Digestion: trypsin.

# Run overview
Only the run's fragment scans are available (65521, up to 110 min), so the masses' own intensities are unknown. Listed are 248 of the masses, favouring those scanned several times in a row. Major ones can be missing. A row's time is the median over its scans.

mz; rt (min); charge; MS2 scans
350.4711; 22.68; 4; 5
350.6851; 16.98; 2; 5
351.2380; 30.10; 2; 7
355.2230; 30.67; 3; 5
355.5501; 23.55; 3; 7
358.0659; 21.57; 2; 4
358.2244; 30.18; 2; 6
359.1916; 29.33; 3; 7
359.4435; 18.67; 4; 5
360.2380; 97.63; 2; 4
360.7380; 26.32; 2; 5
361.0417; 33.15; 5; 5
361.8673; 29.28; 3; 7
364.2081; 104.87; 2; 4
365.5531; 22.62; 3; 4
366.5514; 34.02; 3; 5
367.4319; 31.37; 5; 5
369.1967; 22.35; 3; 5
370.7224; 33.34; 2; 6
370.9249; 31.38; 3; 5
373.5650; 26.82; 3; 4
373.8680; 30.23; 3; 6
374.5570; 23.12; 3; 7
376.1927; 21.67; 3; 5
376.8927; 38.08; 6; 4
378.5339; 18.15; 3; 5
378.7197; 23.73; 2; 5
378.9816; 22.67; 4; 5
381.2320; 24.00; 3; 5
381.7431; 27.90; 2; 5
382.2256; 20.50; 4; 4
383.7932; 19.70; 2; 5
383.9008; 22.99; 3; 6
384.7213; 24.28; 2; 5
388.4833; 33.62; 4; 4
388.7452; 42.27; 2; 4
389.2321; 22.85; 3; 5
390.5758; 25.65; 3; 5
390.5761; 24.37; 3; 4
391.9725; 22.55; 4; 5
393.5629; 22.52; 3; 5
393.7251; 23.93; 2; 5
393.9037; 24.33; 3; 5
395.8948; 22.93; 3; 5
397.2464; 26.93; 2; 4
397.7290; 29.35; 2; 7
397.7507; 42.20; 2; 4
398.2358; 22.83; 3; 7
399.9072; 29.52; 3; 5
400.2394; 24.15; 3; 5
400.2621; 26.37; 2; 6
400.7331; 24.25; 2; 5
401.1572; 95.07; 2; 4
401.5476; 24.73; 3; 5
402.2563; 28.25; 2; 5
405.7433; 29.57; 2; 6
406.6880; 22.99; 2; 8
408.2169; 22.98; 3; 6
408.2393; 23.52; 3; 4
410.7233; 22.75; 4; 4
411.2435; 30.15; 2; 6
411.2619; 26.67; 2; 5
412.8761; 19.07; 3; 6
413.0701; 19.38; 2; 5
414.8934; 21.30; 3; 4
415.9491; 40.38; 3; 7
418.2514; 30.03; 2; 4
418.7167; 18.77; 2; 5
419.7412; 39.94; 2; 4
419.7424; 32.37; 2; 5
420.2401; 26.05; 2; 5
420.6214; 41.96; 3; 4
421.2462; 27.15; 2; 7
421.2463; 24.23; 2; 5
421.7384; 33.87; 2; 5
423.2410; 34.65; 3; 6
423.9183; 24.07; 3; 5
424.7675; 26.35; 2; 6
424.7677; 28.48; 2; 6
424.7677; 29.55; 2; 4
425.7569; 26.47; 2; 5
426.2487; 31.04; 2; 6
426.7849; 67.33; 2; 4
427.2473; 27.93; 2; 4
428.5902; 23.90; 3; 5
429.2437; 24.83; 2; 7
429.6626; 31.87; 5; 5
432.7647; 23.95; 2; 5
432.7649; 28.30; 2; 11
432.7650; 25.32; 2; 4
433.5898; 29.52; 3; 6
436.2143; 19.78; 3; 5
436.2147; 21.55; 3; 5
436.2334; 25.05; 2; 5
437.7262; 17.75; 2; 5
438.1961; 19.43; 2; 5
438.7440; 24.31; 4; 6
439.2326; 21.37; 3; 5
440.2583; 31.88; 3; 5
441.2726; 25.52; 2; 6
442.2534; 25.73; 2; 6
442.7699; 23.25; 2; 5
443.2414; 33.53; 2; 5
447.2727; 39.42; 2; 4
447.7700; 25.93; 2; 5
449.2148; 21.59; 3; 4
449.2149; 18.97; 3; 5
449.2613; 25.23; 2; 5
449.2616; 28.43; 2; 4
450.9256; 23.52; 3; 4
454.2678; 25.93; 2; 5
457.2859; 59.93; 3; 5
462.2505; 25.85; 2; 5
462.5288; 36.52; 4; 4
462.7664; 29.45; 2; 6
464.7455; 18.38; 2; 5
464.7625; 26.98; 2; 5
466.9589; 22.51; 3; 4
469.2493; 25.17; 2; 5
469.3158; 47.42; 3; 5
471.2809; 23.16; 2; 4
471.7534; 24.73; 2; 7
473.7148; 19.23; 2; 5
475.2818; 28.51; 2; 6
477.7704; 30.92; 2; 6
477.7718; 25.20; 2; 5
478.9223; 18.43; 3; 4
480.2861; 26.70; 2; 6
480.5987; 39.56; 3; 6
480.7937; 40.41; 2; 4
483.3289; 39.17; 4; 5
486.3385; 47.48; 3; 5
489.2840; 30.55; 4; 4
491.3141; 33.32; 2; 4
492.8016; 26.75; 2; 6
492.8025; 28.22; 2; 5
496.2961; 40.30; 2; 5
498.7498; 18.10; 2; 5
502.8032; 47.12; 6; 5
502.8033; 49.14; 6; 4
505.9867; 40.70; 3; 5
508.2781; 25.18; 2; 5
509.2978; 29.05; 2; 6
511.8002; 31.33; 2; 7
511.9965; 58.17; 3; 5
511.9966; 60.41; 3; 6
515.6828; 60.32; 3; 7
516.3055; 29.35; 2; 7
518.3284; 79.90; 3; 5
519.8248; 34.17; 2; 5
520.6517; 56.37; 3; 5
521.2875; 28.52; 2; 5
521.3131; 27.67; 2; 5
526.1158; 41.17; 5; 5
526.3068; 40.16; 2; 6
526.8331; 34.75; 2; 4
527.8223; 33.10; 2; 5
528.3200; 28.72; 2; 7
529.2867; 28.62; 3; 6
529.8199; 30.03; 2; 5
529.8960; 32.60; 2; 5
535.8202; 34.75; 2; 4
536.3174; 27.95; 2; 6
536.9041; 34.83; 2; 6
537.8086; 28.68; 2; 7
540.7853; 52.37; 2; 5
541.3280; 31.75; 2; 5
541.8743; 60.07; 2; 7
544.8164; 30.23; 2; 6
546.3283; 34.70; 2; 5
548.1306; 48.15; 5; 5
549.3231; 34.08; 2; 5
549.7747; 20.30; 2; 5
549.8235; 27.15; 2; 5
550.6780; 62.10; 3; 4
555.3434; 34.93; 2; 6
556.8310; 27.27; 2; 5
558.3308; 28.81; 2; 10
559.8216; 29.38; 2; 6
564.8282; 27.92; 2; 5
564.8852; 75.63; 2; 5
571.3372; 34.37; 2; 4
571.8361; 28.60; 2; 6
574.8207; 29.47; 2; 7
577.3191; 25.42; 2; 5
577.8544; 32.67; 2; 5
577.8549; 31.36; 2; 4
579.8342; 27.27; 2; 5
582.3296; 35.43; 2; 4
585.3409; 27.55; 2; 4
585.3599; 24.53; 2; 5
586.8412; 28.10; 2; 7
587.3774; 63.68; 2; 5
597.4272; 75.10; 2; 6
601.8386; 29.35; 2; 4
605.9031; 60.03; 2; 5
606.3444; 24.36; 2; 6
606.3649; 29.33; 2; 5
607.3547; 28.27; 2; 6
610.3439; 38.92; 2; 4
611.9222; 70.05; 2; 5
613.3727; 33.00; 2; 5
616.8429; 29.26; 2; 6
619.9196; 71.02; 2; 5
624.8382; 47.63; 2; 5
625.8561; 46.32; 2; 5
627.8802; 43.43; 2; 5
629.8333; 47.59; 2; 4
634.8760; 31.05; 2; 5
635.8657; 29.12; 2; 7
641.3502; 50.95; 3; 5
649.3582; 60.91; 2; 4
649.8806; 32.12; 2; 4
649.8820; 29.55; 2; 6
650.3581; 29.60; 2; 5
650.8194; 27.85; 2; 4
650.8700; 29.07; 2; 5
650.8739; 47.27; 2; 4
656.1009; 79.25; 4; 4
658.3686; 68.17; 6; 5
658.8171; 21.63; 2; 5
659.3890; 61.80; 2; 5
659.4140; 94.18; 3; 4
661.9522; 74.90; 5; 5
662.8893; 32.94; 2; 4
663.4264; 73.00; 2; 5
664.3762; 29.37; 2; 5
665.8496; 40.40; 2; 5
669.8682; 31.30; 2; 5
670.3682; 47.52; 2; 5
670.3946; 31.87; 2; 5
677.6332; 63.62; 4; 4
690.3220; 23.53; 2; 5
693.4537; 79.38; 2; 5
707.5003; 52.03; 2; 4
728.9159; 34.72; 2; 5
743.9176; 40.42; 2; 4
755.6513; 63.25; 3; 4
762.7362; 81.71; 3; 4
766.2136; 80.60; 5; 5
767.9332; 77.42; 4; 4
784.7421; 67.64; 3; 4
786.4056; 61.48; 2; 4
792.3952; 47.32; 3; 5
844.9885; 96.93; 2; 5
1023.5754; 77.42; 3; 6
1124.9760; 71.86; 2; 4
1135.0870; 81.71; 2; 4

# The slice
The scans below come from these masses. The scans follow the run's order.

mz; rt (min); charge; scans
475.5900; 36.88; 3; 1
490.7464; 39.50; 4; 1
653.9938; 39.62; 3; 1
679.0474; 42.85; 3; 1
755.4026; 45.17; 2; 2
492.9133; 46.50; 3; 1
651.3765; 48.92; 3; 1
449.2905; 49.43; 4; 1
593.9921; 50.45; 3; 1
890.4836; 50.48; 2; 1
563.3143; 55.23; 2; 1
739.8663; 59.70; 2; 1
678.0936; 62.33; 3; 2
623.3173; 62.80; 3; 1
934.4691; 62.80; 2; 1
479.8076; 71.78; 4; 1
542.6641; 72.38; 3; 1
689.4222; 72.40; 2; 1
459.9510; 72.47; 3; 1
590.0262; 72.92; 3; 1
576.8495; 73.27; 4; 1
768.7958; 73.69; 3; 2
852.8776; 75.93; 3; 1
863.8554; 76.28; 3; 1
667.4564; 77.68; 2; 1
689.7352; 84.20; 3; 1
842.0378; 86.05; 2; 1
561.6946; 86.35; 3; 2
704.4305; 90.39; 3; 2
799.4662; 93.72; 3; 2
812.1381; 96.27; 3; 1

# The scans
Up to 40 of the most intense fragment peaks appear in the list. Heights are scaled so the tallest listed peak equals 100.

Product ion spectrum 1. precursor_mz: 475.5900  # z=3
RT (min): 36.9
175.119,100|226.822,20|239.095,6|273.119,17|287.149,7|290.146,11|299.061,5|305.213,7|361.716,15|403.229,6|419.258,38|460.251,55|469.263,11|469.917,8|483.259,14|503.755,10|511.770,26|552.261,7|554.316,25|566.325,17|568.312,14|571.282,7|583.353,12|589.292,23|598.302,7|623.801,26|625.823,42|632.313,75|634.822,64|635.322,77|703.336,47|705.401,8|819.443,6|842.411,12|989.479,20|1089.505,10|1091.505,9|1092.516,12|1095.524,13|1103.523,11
Peptide call: [TMTpro]-NFRNEGIDR (99%)
Fragment matches:
mz,ion
175.119,y1 +R
290.146,y2 +D
403.229,y3 +I
460.251,y4 +G
589.292,y5 +E
703.336,y6 +N
287.149,y7+++ +R
503.755,y8++ +F
419.258,b1 +[TMTpro]-N
566.325,b2 +F
361.716,b3++ +R
483.259,b5++ +NE
511.770,b6++ +G
568.312,b7++ +I
625.823,b8++ +D
273.119,y2-NH3
571.282,y5-H2O
842.411,y7-NH3
989.479,y8-NH3
705.401,b3-NH3
819.443,b4-NH3
469.917,precursor-NH3+++
305.213,tag ion

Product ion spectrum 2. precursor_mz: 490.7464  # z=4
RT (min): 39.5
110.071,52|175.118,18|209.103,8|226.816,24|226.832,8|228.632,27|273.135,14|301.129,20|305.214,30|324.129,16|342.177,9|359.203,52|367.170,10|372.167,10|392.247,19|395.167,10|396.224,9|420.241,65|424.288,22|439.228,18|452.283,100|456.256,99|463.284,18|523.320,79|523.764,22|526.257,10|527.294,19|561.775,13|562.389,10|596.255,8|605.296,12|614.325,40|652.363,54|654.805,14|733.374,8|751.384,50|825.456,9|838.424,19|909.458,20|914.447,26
Peptide call: [TMTpro]-FAEADAHYHSAPPSR (99%)
Fragment matches:
mz,ion
175.118,y1 +R
359.203,y3 +PS
456.256,y4 +P
228.632,y4++
527.294,y5 +A
614.325,y6 +S
751.384,y7 +H
914.447,y8 +Y
526.257,y9++ +H
561.775,y10++ +A
654.805,y12++ +AD
452.283,b1 +[TMTpro]-F
523.320,b2 +A
652.363,b3 +E
838.424,b5 +AD
909.458,b6 +A
523.764,b7++ +H
605.296,b8++ +Y
342.177,y3-NH3
439.228,y4-NH3
733.374,y7-H2O
424.288,a1
209.103,int(AH)
273.135,int(HY-CO)
301.129,int(HY)
324.129,int(DAH)
372.167,int(AHY)
395.167,int(ADAH)
110.071,imm. H
305.214,tag ion

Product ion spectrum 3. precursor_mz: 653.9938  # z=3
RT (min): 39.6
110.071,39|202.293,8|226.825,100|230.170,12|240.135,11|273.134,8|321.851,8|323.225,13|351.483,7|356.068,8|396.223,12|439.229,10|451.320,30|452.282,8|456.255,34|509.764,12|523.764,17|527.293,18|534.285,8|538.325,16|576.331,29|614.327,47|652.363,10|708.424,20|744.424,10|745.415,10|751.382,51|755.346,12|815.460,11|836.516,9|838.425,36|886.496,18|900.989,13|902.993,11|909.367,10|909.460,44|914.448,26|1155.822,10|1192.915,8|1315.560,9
Same neutral mass as scan 2, in a different charge state and at about the same time. The peaks in common include scan 2's b5, b6, b7++, y4, y5, y6, y7 and y8.
Peptide call: [TMTpro]-FAEADAHYHSAPPSR (99%)
Fragment matches:
mz,ion
456.255,y4
527.293,y5 +A
614.327,y6 +S
751.382,y7 +H
914.448,y8 +Y
452.282,b1 +[TMTpro]-F
652.363,b3 +AE
838.425,b5 +AD
909.460,b6 +A
523.764,b7++ +H
439.229,y4-NH3
110.071,imm. H

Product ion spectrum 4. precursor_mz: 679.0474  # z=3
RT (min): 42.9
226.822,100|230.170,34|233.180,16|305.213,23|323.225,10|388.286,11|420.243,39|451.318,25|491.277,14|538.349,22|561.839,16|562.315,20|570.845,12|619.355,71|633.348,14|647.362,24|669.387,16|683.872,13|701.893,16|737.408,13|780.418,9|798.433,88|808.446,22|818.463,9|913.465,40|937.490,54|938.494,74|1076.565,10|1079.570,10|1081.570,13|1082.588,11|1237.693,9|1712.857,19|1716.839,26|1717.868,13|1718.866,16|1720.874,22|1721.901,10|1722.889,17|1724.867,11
Peptide call: [TMTpro]-DAAAGK[TMTpro]N[Deamidated]EMSK[TMTpro] (99%)
Fragment matches:
mz,ion
451.318,y1 +K[TMTpro]
538.349,y2 +S
669.387,y3 +M
798.433,y4 +E
913.465,y5 +N[Deamidated]
701.893,y7++ +GK[TMTpro]
737.408,y8++ +A
808.446,y10++ +AA
420.243,b1 +[TMTpro]-D
491.277,b2 +A
562.315,b3 +A
633.348,b4 +A
561.839,b6++ +GK[TMTpro]
1237.693,b7 +N[Deamidated]
619.355,b7++
683.872,b8++ +E
780.418,y4-H2O
305.213,tag ion

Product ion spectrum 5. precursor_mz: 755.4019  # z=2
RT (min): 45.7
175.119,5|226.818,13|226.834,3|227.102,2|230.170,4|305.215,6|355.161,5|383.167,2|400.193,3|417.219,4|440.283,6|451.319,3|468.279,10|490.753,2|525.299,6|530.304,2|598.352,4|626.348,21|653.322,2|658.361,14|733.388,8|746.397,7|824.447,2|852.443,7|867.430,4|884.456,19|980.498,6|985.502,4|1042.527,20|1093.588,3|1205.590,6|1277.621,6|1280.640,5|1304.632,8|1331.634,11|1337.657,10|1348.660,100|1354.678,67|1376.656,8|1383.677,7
Peptide call: [TMTpro]-YGTPEQLNAGR (99%)
Fragment matches:
mz,ion
175.119,y1 +R
417.219,y4 +NAG
530.304,y5 +L
658.361,y6 +Q
884.456,y8 +PE
985.502,y9 +T
1042.527,y10 +G
468.279,b1 +[TMTpro]-Y
525.299,b2 +G
626.348,b3 +T
852.443,b5 +PE
980.498,b6 +Q
1093.588,b7 +L
400.193,y4-NH3
867.430,y8-NH3
440.283,a1
598.352,a3
824.447,a5
746.397,precursor-H2O++
355.161,int(PEQ)
653.322,int(PEQLNA)
305.215,tag ion

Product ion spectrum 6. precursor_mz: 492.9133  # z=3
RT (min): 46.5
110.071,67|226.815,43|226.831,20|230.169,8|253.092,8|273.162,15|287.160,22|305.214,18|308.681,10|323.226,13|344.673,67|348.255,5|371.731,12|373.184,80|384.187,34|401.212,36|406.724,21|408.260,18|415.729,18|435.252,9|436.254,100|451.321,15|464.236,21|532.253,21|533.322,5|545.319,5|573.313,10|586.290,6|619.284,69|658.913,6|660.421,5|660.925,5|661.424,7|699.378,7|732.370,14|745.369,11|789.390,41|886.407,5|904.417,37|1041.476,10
Peptide call: [TMTpro]-MHDGLSMPER (99%)
Fragment matches:
mz,ion
401.212,y3 +PER
532.253,y4 +M
619.284,y5 +S
732.370,y6 +L
789.390,y7 +G
904.417,y8 +D
1041.476,y9 +H
436.254,b1 +[TMTpro]-M
573.313,b2 +H
287.160,b2++
344.673,b3++ +D
373.184,b4++ +G
384.187,y3-NH3
886.407,y8-H2O
464.236,b6-H2O++
408.260,a1
545.319,a2
253.092,int(HD)
110.071,imm. H
305.214,tag ion

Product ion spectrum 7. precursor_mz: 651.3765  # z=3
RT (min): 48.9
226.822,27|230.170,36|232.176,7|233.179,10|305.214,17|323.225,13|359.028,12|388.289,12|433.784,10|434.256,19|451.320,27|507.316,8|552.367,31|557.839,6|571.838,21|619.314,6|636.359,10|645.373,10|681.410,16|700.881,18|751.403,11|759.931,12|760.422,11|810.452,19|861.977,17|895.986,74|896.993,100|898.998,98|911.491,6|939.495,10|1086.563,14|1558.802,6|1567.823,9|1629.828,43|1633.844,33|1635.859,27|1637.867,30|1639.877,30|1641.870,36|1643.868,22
Peptide call: [TMTpro]-EK[TMTpro]FEEETK[TMTpro] (99%)
Fragment matches:
mz,ion
451.320,y1 +K[TMTpro]
552.367,y2 +T
681.410,y3 +E
810.452,y4 +E
939.495,y5 +E
1086.563,y6 +F
759.931,y7++ +K[TMTpro]
434.256,b1 +[TMTpro]-E
433.784,b2++ +K[TMTpro]
507.316,b3++ +F
571.838,b4++ +E
636.359,b5++ +E
700.881,b6++ +E
751.403,b7++ +T
645.373,precursor-H2O+++
305.214,tag ion

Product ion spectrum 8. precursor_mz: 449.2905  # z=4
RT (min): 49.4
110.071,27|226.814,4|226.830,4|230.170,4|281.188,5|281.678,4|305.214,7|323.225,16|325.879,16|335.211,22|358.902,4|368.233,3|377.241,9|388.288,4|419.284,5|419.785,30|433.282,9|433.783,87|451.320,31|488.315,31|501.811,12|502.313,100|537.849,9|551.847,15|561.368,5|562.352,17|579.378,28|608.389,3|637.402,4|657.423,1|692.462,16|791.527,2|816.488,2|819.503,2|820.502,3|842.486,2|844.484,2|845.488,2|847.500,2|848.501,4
Peptide call: [TMTpro]-KQTVLEIVQK[TMTpro] (15%); K[TMTpro]QTVLEIVQK[TMTpro] (5%); K[TMTpro]QTVIELVQK[TMTpro] (5%)
Fragment matches (top candidate):
mz,ion
451.320,y1 +K[TMTpro]
579.378,y2 +Q
791.527,y4 +IV
561.368,b2 +[TMTpro]-KQ
281.188,b2++
502.313,b6++
608.389,b8++ +IV
562.352,y2-NH3
281.678,y2-NH3++
305.214,tag ion

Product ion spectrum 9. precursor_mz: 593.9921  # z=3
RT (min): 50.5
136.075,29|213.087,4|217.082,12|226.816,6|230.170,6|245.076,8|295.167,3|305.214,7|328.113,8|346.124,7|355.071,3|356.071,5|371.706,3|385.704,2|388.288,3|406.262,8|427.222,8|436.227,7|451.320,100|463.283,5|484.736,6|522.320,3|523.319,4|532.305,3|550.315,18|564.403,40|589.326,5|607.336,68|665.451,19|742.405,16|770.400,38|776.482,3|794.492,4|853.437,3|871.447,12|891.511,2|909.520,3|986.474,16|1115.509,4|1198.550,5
Peptide call: [TMTpro]-TGSGYTDETLK[TMTpro] (99%)
Fragment matches:
mz,ion
451.320,y1 +K[TMTpro]
564.403,y2 +L
665.451,y3 +T
794.492,y4 +E
909.520,y5 +D
406.262,b1 +[TMTpro]-T
463.283,b2 +G
550.315,b3 +S
607.336,b4 +G
770.400,b5 +Y
871.447,b6 +T
986.474,b7 +D
1115.509,b8 +E
776.482,y4-H2O
891.511,y5-H2O
532.305,b3-H2O
589.326,b4-H2O
853.437,b6-H2O
1198.550,b9-H2O
522.320,a3
742.405,a5
217.082,int(TD)
245.076,int(DE)
328.113,int(TDE-H2O)
346.124,int(TDE)
136.075,imm. Y
305.214,tag ion

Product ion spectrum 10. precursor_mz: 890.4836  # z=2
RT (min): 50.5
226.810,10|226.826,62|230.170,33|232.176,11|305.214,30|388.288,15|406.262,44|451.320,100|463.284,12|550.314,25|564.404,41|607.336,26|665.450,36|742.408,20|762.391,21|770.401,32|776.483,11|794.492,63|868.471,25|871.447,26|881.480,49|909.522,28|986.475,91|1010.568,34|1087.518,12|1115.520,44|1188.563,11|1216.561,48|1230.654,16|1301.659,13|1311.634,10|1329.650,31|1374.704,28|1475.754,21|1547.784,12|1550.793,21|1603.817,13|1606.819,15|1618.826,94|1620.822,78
The same neutral mass as scan 9, in a different charge state and at about the same time. The peaks in common include scan 9's b6, b7, b8, y1, y2, y3, y4 and y5.
Peptide call: [TMTpro]-TGSGYTDETLK[TMTpro] (99%)
Fragment matches:
mz,ion
451.320,y1 +K[TMTpro]
564.404,y2 +L
665.450,y3 +T
794.492,y4 +E
909.522,y5 +D
1010.568,y6 +T
1230.654,y8 +GY
1374.704,y10 +GS
406.262,b1 +[TMTpro]-T
463.284,b2 +G
550.314,b3 +S
607.336,b4 +G
770.401,b5 +Y
871.447,b6 +T
986.475,b7 +D
1115.520,b8 +E
1216.561,b9 +T
1329.650,b10 +L
776.483,y4-H2O
1311.634,b10-H2O
742.408,a5
1087.518,a8
1188.563,a9
1301.659,a10
881.480,precursor-H2O++
305.214,tag ion

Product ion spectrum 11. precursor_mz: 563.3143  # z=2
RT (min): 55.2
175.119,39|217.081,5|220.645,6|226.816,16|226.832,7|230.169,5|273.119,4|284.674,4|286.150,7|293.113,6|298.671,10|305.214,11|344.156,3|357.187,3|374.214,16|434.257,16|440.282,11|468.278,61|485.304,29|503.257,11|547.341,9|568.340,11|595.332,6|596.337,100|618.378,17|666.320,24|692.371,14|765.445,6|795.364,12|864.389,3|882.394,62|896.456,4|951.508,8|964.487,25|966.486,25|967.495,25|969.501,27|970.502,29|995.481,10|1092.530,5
Peptide call: [TMTpro]-ELAFADR (95%)
Fragment matches:
mz,ion
175.119,y1 +R
692.371,y6
434.257,b1 +[TMTpro]-E
547.341,b2 +L
618.378,b3 +A
765.445,b4 +F
951.508,b6 +AD
273.119,y2-NH3
344.156,y3-NH3
305.214,tag ion

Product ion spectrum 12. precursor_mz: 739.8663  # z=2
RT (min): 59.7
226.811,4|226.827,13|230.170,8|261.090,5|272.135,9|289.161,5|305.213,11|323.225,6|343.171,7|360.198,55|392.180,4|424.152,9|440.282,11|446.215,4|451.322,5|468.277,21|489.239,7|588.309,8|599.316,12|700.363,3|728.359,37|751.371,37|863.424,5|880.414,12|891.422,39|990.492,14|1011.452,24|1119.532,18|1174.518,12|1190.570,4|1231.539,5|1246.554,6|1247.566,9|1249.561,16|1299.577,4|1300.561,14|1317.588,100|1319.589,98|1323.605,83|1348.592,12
Peptide call: [TMTpro]-YMEYVEAGGR (99%)
Fragment matches:
mz,ion
289.161,y3 +GGR
360.198,y4 +A
489.239,y5 +E
588.309,y6 +V
751.371,y7 +Y
880.414,y8 +E
1011.452,y9 +M
468.277,b1 +[TMTpro]-Y
599.316,b2 +M
728.359,b3 +E
891.422,b4 +Y
990.492,b5 +V
1119.532,b6 +E
1190.570,b7 +A
272.135,y3-NH3
343.171,y4-NH3
440.282,a1
700.363,a3
863.424,a4
261.090,int(ME)
392.180,int(EYV)
424.152,int(MEY)
305.213,tag ion

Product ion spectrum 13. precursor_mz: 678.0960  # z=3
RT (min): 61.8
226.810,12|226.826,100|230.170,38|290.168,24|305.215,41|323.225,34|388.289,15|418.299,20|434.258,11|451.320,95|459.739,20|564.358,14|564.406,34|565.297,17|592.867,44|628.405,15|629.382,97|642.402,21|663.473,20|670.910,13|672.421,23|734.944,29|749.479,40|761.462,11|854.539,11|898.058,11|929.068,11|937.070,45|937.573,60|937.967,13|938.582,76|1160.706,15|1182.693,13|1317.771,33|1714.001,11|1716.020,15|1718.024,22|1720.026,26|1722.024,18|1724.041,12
Peptide call: [TMTpro]-LK[TMTpro]NYGVGQIK[TMTpro] (99%)
Fragment matches:
mz,ion
451.320,y1 +K[TMTpro]
564.406,y2 +I
749.479,y4 +GQ
1182.693,y8
418.299,b1 +[TMTpro]-L
564.358,b4++ +K[TMTpro]NY
592.867,b5++ +G
642.402,b6++ +V
670.910,b7++ +G
734.944,b8++ +Q
672.421,precursor-NH3+++
305.215,tag ion

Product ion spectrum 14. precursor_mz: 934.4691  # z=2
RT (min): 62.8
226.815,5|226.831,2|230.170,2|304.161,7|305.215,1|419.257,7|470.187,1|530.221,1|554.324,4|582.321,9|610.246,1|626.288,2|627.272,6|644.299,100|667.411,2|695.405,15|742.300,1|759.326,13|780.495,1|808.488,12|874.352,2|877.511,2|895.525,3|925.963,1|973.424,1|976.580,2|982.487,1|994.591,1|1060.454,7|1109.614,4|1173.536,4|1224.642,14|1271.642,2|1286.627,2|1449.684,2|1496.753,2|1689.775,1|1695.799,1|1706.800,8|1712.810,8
Peptide call: [TMTpro]-NYLISVDDPNEER (99%)
Fragment matches:
mz,ion
304.161,y2 +ER
644.299,y5 +PNE
759.326,y6 +D
874.352,y7 +D
973.424,y8 +V
1060.454,y9 +S
1173.536,y10 +I
1286.627,y11 +L
1449.684,y12 +Y
419.257,b1 +[TMTpro]-N
582.321,b2 +Y
695.405,b3 +L
808.488,b4 +I
895.525,b5 +S
994.591,b6 +V
1109.614,b7 +D
1224.642,b8 +D
530.221,y4-NH3
626.288,y5-H2O
627.272,y5-NH3
742.300,y6-NH3
877.511,b5-H2O
976.580,b6-H2O
554.324,a2
667.411,a3
780.495,a4
925.963,precursor-NH3++
470.187,int(PNEE)
305.215,tag ion

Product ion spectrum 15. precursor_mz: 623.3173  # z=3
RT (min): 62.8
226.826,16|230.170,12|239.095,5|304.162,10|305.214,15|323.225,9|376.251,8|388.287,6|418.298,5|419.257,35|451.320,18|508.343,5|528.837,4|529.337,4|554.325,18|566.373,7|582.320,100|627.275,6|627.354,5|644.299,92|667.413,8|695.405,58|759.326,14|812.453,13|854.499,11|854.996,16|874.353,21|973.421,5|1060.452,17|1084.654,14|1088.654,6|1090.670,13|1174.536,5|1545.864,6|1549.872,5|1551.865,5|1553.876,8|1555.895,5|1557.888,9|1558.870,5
The same neutral mass as scan 14, at another charge and at about the same time. The peaks in common include that scan's b2, b3, y2, y5, y6, y7, y8 and y9.
Peptide call: [TMTpro]-NYLISVDDPNEER (99%)
Fragment matches:
mz,ion
304.162,y2 +ER
644.299,y5 +PNE
759.326,y6 +D
874.353,y7 +D
973.421,y8 +V
1060.452,y9 +S
419.257,b1 +[TMTpro]-N
582.320,b2 +Y
695.405,b3 +L
627.275,y5-NH3
554.325,a2
667.413,a3
305.214,tag ion

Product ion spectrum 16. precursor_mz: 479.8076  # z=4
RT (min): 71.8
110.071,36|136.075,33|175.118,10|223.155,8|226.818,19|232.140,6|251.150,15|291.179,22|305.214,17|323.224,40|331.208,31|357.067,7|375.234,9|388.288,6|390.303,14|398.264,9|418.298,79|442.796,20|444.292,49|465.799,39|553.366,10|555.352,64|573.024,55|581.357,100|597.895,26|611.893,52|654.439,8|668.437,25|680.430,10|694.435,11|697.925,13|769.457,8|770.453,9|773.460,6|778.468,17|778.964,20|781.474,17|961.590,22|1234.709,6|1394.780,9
Peptide call: [TMTpro]-FK[TMTpro]APGLLHIVGR (99%)
Fragment matches:
mz,ion
175.118,y1 +R
232.140,y2 +G
331.208,y3 +V
444.292,y4 +I
581.357,y5 +H
291.179,y5++
694.435,y6 +L
961.590,y9 +PGL
442.796,b2++ +[TMTpro]-FK[TMTpro]
555.352,b5++ +APG
611.893,b6++ +L
668.437,b7++ +L
223.155,int(LH-CO)
251.150,int(LH)
110.071,imm. H
305.214,tag ion

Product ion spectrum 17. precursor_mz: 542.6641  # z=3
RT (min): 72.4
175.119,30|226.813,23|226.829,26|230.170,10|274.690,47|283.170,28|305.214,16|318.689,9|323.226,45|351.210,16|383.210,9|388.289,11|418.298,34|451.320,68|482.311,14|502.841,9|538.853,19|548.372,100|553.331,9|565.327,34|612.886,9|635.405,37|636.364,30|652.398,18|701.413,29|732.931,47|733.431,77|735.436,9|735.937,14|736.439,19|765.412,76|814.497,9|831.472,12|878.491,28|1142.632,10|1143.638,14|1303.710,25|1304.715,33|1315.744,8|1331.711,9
Peptide call: [TMTpro]-LM[Oxidation]AELLSPK[TMTpro] (99%)
Fragment matches:
mz,ion
451.320,y1 +K[TMTpro]
548.372,y2 +P
274.690,y2++
635.405,y3 +S
418.298,b1 +[TMTpro]-L
765.412,b4 +M[Oxidation]AE
878.491,b5 +L
701.413,b4-CH4SO
814.497,b5-CH4SO
305.214,tag ion

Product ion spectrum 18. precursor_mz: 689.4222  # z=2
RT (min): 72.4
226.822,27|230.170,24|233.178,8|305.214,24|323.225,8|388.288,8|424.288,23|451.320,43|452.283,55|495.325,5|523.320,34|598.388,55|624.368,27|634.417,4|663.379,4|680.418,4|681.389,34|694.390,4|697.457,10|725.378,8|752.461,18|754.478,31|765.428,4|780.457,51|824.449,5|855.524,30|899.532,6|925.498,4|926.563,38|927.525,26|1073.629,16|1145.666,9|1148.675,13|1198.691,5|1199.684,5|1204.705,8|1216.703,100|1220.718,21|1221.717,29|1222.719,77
Peptide call: [TMTpro]-FATGVFK[TMTpro] (99%)
Fragment matches:
mz,ion
451.320,y1 +K[TMTpro]
598.388,y2 +F
697.457,y3 +V
754.478,y4 +G
855.524,y5 +T
926.563,y6 +A
452.283,b1 +[TMTpro]-F
523.320,b2 +A
624.368,b3 +T
681.389,b4 +G
780.457,b5 +V
927.525,b6 +F
663.379,b4-H2O
424.288,a1
495.325,a2
752.461,a5
899.532,a6
680.418,precursor-H2O++
305.214,tag ion

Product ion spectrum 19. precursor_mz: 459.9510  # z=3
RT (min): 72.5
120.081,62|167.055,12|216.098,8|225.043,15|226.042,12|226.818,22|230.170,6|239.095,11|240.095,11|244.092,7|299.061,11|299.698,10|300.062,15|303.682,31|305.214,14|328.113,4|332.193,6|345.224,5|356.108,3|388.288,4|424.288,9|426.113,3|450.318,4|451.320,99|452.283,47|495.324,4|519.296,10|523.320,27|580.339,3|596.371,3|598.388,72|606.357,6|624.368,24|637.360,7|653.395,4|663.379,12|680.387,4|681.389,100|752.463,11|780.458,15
Same neutral mass as scan 18, in a different charge state and at about the same time. Recurring here: scan 18's b1, b2, b3, b4, b5, y1 and y2.
Peptide call: [TMTpro]-FATGVFK[TMTpro] (99%)
Fragment matches:
mz,ion
451.320,y1 +K[TMTpro]
598.388,y2 +F
299.698,y2++
452.283,b1 +[TMTpro]-F
523.320,b2 +A
624.368,b3 +T
681.389,b4 +G
780.458,b5 +V
606.357,b3-H2O
663.379,b4-H2O
424.288,a1
495.324,a2
596.371,a3
653.395,a4
752.463,a5
120.081,imm. F
305.214,tag ion

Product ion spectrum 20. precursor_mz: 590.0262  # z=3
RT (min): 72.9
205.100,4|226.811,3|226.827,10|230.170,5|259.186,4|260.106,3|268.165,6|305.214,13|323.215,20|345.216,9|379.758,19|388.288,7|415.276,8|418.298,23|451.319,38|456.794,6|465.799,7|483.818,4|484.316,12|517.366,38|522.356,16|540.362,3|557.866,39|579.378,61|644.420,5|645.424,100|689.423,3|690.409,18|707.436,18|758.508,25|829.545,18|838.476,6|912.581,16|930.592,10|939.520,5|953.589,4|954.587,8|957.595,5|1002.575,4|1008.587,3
Peptide call: [TMTpro]-LVQIATMQGAK[TMTpro] (99%)
Fragment matches:
mz,ion
451.319,y1 +K[TMTpro]
522.356,y2 +A
579.378,y3 +G
707.436,y4 +Q
838.476,y5 +M
939.520,y6 +T
418.298,b1 +[TMTpro]-L
517.366,b2 +V
645.424,b3 +Q
758.508,b4 +I
829.545,b5 +A
930.592,b6 +T
689.423,y4-H2O
690.409,y4-NH3
912.581,b6-H2O
260.106,int(MQ)
305.214,tag ion

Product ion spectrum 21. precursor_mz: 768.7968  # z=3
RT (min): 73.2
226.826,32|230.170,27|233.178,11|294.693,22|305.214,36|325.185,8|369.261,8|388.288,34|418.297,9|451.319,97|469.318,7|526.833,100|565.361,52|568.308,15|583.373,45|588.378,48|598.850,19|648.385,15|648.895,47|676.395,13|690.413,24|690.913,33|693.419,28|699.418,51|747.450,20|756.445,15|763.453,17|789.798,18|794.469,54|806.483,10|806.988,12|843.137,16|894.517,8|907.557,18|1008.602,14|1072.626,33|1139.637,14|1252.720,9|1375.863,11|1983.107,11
Peptide call: [TMTpro]-K[TMTpro]VTDLMTLTQNK[TMTpro] (99%)
Fragment matches:
mz,ion
451.319,y1 +K[TMTpro]
565.361,y2 +N
693.419,y3 +Q
794.469,y4 +T
907.557,y5 +L
1008.602,y6 +T
1139.637,y7 +M
1252.720,y8 +L
369.261,b1++ +[TMTpro]-K[TMTpro]
469.318,b3++ +VT
526.833,b4++ +D
583.373,b5++ +L
648.895,b6++ +M
699.418,b7++ +T
806.483,b9++ +LT
676.395,y3-NH3
690.413,b7-H2O++
747.450,b8-NH3++
305.214,tag ion
690.913,b7-H2O++ isotope
806.988,b9++ isotope

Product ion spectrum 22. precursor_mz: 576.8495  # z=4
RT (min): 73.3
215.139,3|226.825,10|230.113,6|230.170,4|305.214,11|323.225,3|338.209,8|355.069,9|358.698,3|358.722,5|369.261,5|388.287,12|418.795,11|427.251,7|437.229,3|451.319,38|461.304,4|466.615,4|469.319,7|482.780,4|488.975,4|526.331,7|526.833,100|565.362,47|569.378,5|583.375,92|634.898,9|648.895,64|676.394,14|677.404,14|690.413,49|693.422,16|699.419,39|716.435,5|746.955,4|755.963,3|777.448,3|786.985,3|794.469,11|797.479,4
Same neutral mass as scan 21, in a different charge state and at about the same time. The peaks in common include scan 21's b4++, b5++, b6++, b7++, y1, y2, y3 and y4.
Peptide call: [TMTpro]-K[TMTpro]VTDLMTLTQNK[TMTpro] (99%)
Fragment matches:
mz,ion
451.319,y1 +K[TMTpro]
565.362,y2 +N
693.422,y3 +Q
794.469,y4 +T
369.261,b1++ +[TMTpro]-K[TMTpro]
418.795,b2++ +V
469.319,b3++ +T
526.833,b4++ +D
583.375,b5++ +L
648.895,b6++ +M
699.419,b7++ +T
755.963,b8++ +L
676.394,y3-NH3
777.448,y4-NH3
690.413,b7-H2O++
746.955,b8-H2O++
797.479,b9-H2O++
215.139,int(TL)
230.113,int(TQ)
305.214,tag ion

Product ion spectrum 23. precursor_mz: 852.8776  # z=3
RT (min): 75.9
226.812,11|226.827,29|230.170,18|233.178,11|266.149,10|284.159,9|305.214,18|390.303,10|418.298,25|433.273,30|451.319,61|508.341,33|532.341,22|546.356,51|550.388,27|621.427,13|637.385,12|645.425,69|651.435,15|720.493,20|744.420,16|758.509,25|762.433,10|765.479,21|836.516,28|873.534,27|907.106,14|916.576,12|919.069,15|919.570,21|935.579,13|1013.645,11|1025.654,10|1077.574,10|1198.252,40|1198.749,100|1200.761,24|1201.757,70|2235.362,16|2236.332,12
Peptide call: [TMTpro]-INPDK[TMTpro]IK[TMTpro]DVIGK[TMTpro] (99%)
Fragment matches:
mz,ion
451.319,y1 +K[TMTpro]
508.341,y2 +G
621.427,y3 +I
720.493,y4 +V
907.106,y8++
418.298,b1 +[TMTpro]-I
532.341,b2 +N
744.420,b4 +PD
919.069,b8++
390.303,a1
305.214,tag ion
919.570,b8++ isotope

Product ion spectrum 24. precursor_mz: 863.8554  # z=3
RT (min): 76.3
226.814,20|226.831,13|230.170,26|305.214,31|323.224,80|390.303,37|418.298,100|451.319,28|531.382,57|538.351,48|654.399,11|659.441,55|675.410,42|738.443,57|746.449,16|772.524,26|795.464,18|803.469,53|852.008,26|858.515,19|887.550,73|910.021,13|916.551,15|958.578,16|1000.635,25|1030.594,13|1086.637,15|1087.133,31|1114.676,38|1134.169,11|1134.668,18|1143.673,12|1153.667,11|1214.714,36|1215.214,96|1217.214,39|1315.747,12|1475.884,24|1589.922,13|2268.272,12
Peptide call: [TMTpro]-LIQLMT[Formyl]DIALDFK[TMTpro]K[TMTpro] (35%)
Fragment matches:
mz,ion
451.319,y1 +K[TMTpro]
1086.637,y13++
418.298,b1 +[TMTpro]-L
531.382,b2 +I
659.441,b3 +Q
772.524,b4 +L
390.303,a1
305.214,tag ion
1087.133,y13++ isotope

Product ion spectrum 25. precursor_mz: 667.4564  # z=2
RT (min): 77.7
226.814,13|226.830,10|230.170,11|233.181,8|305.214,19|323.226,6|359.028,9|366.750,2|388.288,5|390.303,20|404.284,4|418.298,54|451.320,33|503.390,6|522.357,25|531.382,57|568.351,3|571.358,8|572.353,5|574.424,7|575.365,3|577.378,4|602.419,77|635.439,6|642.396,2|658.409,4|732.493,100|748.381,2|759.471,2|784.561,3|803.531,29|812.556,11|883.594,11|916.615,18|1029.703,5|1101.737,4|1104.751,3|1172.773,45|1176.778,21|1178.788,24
Peptide call: [TMTpro]-LLAPLAK[TMTpro] (99%)
Fragment matches:
mz,ion
451.320,y1 +K[TMTpro]
522.357,y2 +A
635.439,y3 +L
732.493,y4 +P
366.750,y4++
803.531,y5 +A
916.615,y6 +L
418.298,b1 +[TMTpro]-L
531.382,b2 +L
602.419,b3 +A
812.556,b5 +PL
883.594,b6 +A
390.303,a1
503.390,a2
574.424,a3
784.561,a5
305.214,tag ion

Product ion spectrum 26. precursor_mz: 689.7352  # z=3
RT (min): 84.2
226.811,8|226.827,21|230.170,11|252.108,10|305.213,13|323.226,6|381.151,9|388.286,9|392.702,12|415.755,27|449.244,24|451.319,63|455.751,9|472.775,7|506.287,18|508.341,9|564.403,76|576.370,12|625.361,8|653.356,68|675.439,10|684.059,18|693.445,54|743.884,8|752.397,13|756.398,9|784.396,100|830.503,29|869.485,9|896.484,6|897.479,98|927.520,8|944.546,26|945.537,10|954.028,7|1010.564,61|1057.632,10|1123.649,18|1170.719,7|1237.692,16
Peptide call: [TMTpro]-SNFMILINHELK[TMTpro] (99%)
Fragment matches:
mz,ion
451.319,y1 +K[TMTpro]
564.403,y2 +L
693.445,y3 +E
830.503,y4 +H
415.755,y4++
944.546,y5 +N
472.775,y5++
1057.632,y6 +I
1170.719,y7 +L
506.287,b2 +[TMTpro]-SN
653.356,b3 +F
784.396,b4 +M
897.479,b5 +I
1010.564,b6 +L
1123.649,b7 +I
1237.692,b8 +N
752.397,b10++ +HE
675.439,y3-H2O
927.520,y5-NH3
743.884,b10-NH3++
625.361,a3
756.398,a4
869.485,a5
684.059,precursor-NH3+++
252.108,int(NH)
381.151,int(NHE)
305.213,tag ion

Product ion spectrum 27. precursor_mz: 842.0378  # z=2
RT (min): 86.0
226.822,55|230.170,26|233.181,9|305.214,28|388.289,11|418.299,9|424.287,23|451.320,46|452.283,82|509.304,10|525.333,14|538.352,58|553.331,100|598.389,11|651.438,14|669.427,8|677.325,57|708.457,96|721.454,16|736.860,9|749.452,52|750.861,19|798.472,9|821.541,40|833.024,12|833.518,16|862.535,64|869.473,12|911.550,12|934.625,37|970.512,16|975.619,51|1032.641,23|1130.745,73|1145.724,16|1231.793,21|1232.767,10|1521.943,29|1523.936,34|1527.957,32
Peptide call: [TMTpro]-FTPVLIGISK[TMTpro] (99%)
Fragment matches:
mz,ion
451.320,y1 +K[TMTpro]
538.352,y2 +S
651.438,y3 +I
708.457,y4 +G
821.541,y5 +I
934.625,y6 +L
1130.745,y8 +PV
1231.793,y9 +T
452.283,b1 +[TMTpro]-F
553.331,b2 +T
749.452,b4 +PV
862.535,b5 +L
975.619,b6 +I
1032.641,b7 +G
1145.724,b8 +I
1232.767,b9 +S
424.287,a1
525.333,a2
721.454,a4
833.518,precursor-NH3++
305.214,tag ion

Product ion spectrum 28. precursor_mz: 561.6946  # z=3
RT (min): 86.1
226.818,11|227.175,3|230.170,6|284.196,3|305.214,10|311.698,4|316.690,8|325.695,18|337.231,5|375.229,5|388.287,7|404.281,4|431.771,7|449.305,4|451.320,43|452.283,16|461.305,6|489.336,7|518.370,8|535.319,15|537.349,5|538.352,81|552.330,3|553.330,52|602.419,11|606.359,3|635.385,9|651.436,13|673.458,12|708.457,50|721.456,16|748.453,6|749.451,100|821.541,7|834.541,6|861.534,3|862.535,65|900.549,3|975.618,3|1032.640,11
Same neutral mass as scan 27, at another charge and at about the same time. Shared peaks include that scan's b5, b6, b7, y1, y2, y3, y4 and y5.
Peptide call: [TMTpro]-FTPVLIGISK[TMTpro] (99%)
Fragment matches:
mz,ion
451.320,y1 +K[TMTpro]
538.352,y2 +S
651.436,y3 +I
708.457,y4 +G
821.541,y5 +I
452.283,b1 +[TMTpro]-F
553.330,b2 +T
749.451,b4 +PV
862.535,b5 +L
975.618,b6 +I
1032.640,b7 +G
535.319,b2-H2O
721.456,a4
834.541,a5
227.175,int(LI)
284.196,int(LIG)
305.214,tag ion

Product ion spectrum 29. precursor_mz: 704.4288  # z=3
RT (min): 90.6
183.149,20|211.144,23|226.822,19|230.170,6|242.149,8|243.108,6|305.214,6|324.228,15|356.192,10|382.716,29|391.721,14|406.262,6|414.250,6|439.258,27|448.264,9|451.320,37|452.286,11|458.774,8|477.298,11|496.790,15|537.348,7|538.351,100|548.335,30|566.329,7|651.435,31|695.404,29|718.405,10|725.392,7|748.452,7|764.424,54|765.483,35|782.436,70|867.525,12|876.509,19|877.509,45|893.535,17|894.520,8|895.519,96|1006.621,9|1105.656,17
Peptide call: [TMTpro]-TAAFSLPILQNLSK[TMTpro] (99%)
Fragment matches:
mz,ion
451.320,y1 +K[TMTpro]
538.351,y2 +S
651.435,y3 +L
765.483,y4 +N
893.535,y5 +Q
1006.621,y6 +L
406.262,b1 +[TMTpro]-T
477.298,b2 +A
548.335,b3 +A
695.404,b4 +F
782.436,b5 +S
895.519,b6 +L
1105.656,b8 +PI
748.452,y4-NH3
876.509,y5-NH3
764.424,b5-H2O
877.509,b6-H2O
867.525,a6
183.149,int(LP-CO)
211.144,int(LP)
242.149,int(LQ)
243.108,int(QN)
324.228,int(LPI)
356.192,int(LQN)
452.286,int(PILQ)
566.329,int(PILQN)
305.214,tag ion

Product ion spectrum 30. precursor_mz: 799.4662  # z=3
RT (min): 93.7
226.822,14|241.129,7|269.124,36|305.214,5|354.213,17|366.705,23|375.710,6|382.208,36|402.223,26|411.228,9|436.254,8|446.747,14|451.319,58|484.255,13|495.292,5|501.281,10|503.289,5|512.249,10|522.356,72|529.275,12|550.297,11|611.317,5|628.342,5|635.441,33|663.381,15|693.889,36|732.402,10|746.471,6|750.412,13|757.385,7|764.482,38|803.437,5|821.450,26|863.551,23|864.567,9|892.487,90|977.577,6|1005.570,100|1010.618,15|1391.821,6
Peptide call: [TMTpro]-MNLSAALPGNLFVELAK[TMTpro] (99%)
Fragment matches:
mz,ion
451.319,y1 +K[TMTpro]
522.356,y2 +A
635.441,y3 +L
764.482,y4 +E
863.551,y5 +V
1010.618,y6 +F
1391.821,y10
436.254,b1 +[TMTpro]-M
550.297,b2 +N
663.381,b3 +L
750.412,b4 +S
821.450,b5 +A
892.487,b6 +A
1005.570,b7 +L
746.471,y4-H2O
732.402,b4-H2O
803.437,b5-H2O
977.577,a7
269.124,int(PGN)
382.208,int(LPGN)
529.275,int(PGNLF)
628.342,int(PGNLFV)
305.214,tag ion

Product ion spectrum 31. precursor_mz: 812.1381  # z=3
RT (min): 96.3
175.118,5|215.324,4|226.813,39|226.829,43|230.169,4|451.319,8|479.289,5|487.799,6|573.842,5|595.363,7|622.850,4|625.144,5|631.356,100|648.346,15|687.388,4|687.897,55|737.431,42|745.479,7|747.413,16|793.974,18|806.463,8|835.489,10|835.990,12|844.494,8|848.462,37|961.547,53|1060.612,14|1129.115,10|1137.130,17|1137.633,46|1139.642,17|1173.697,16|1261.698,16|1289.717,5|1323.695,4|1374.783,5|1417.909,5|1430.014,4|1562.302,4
Peptide call: [TMTpro]-LREGITATDLVLTVTQMLR (99%)
Fragment matches:
mz,ion
175.118,y1 +R
648.346,y5
747.413,y6 +V
848.462,y7 +T
961.547,y8 +L
1060.612,y9 +V
1173.697,y10 +L
487.799,b6++
573.842,b8++ +AT
1261.698,b9 +D
631.356,b9++
1374.783,b10 +L
687.897,b10++
737.431,b11++ +V
793.974,b12++ +L
844.494,b13++ +T
479.289,b6-NH3++
835.489,b13-H2O++
835.990,b13-NH3++
806.463,precursor-NH3+++

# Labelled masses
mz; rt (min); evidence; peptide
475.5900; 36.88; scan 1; [TMTpro]-NFRNEGIDR
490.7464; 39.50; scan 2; [TMTpro]-FAEADAHYHSAPPSR
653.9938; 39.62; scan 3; [TMTpro]-FAEADAHYHSAPPSR
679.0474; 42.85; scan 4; [TMTpro]-DAAAGK[TMTpro]N[Deamidated]EMSK[TMTpro]
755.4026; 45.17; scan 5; [TMTpro]-YGTPEQLNAGR
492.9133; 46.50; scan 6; [TMTpro]-MHDGLSMPER
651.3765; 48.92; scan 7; [TMTpro]-EK[TMTpro]FEEETK[TMTpro]
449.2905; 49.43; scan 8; [TMTpro]-KQTVLEIVQK[TMTpro] (only a guess)
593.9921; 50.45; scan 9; [TMTpro]-TGSGYTDETLK[TMTpro]
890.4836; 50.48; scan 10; [TMTpro]-TGSGYTDETLK[TMTpro]
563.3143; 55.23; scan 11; [TMTpro]-ELAFADR
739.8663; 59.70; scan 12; [TMTpro]-YMEYVEAGGR
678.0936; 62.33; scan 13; [TMTpro]-LK[TMTpro]NYGVGQIK[TMTpro]
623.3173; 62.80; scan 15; [TMTpro]-NYLISVDDPNEER
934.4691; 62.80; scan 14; [TMTpro]-NYLISVDDPNEER
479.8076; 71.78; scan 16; [TMTpro]-FK[TMTpro]APGLLHIVGR
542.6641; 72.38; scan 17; [TMTpro]-LM[Oxidation]AELLSPK[TMTpro]
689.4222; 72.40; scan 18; [TMTpro]-FATGVFK[TMTpro]
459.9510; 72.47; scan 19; [TMTpro]-FATGVFK[TMTpro]
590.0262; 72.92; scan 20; [TMTpro]-LVQIATMQGAK[TMTpro]
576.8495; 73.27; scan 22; [TMTpro]-K[TMTpro]VTDLMTLTQNK[TMTpro]
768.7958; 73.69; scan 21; [TMTpro]-K[TMTpro]VTDLMTLTQNK[TMTpro]
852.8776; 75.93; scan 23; [TMTpro]-INPDK[TMTpro]IK[TMTpro]DVIGK[TMTpro]
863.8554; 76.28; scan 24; [TMTpro]-LIQLMT[Formyl]DIALDFK[TMTpro]K[TMTpro] (only a guess)
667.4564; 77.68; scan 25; [TMTpro]-LLAPLAK[TMTpro]
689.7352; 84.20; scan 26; [TMTpro]-SNFMILINHELK[TMTpro]
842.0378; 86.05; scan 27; [TMTpro]-FTPVLIGISK[TMTpro]
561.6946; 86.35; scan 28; [TMTpro]-FTPVLIGISK[TMTpro]
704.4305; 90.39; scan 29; [TMTpro]-TAAFSLPILQNLSK[TMTpro]
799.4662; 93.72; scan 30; [TMTpro]-MNLSAALPGNLFVELAK[TMTpro]
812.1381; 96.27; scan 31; [TMTpro]-LREGITATDLVLTVTQMLR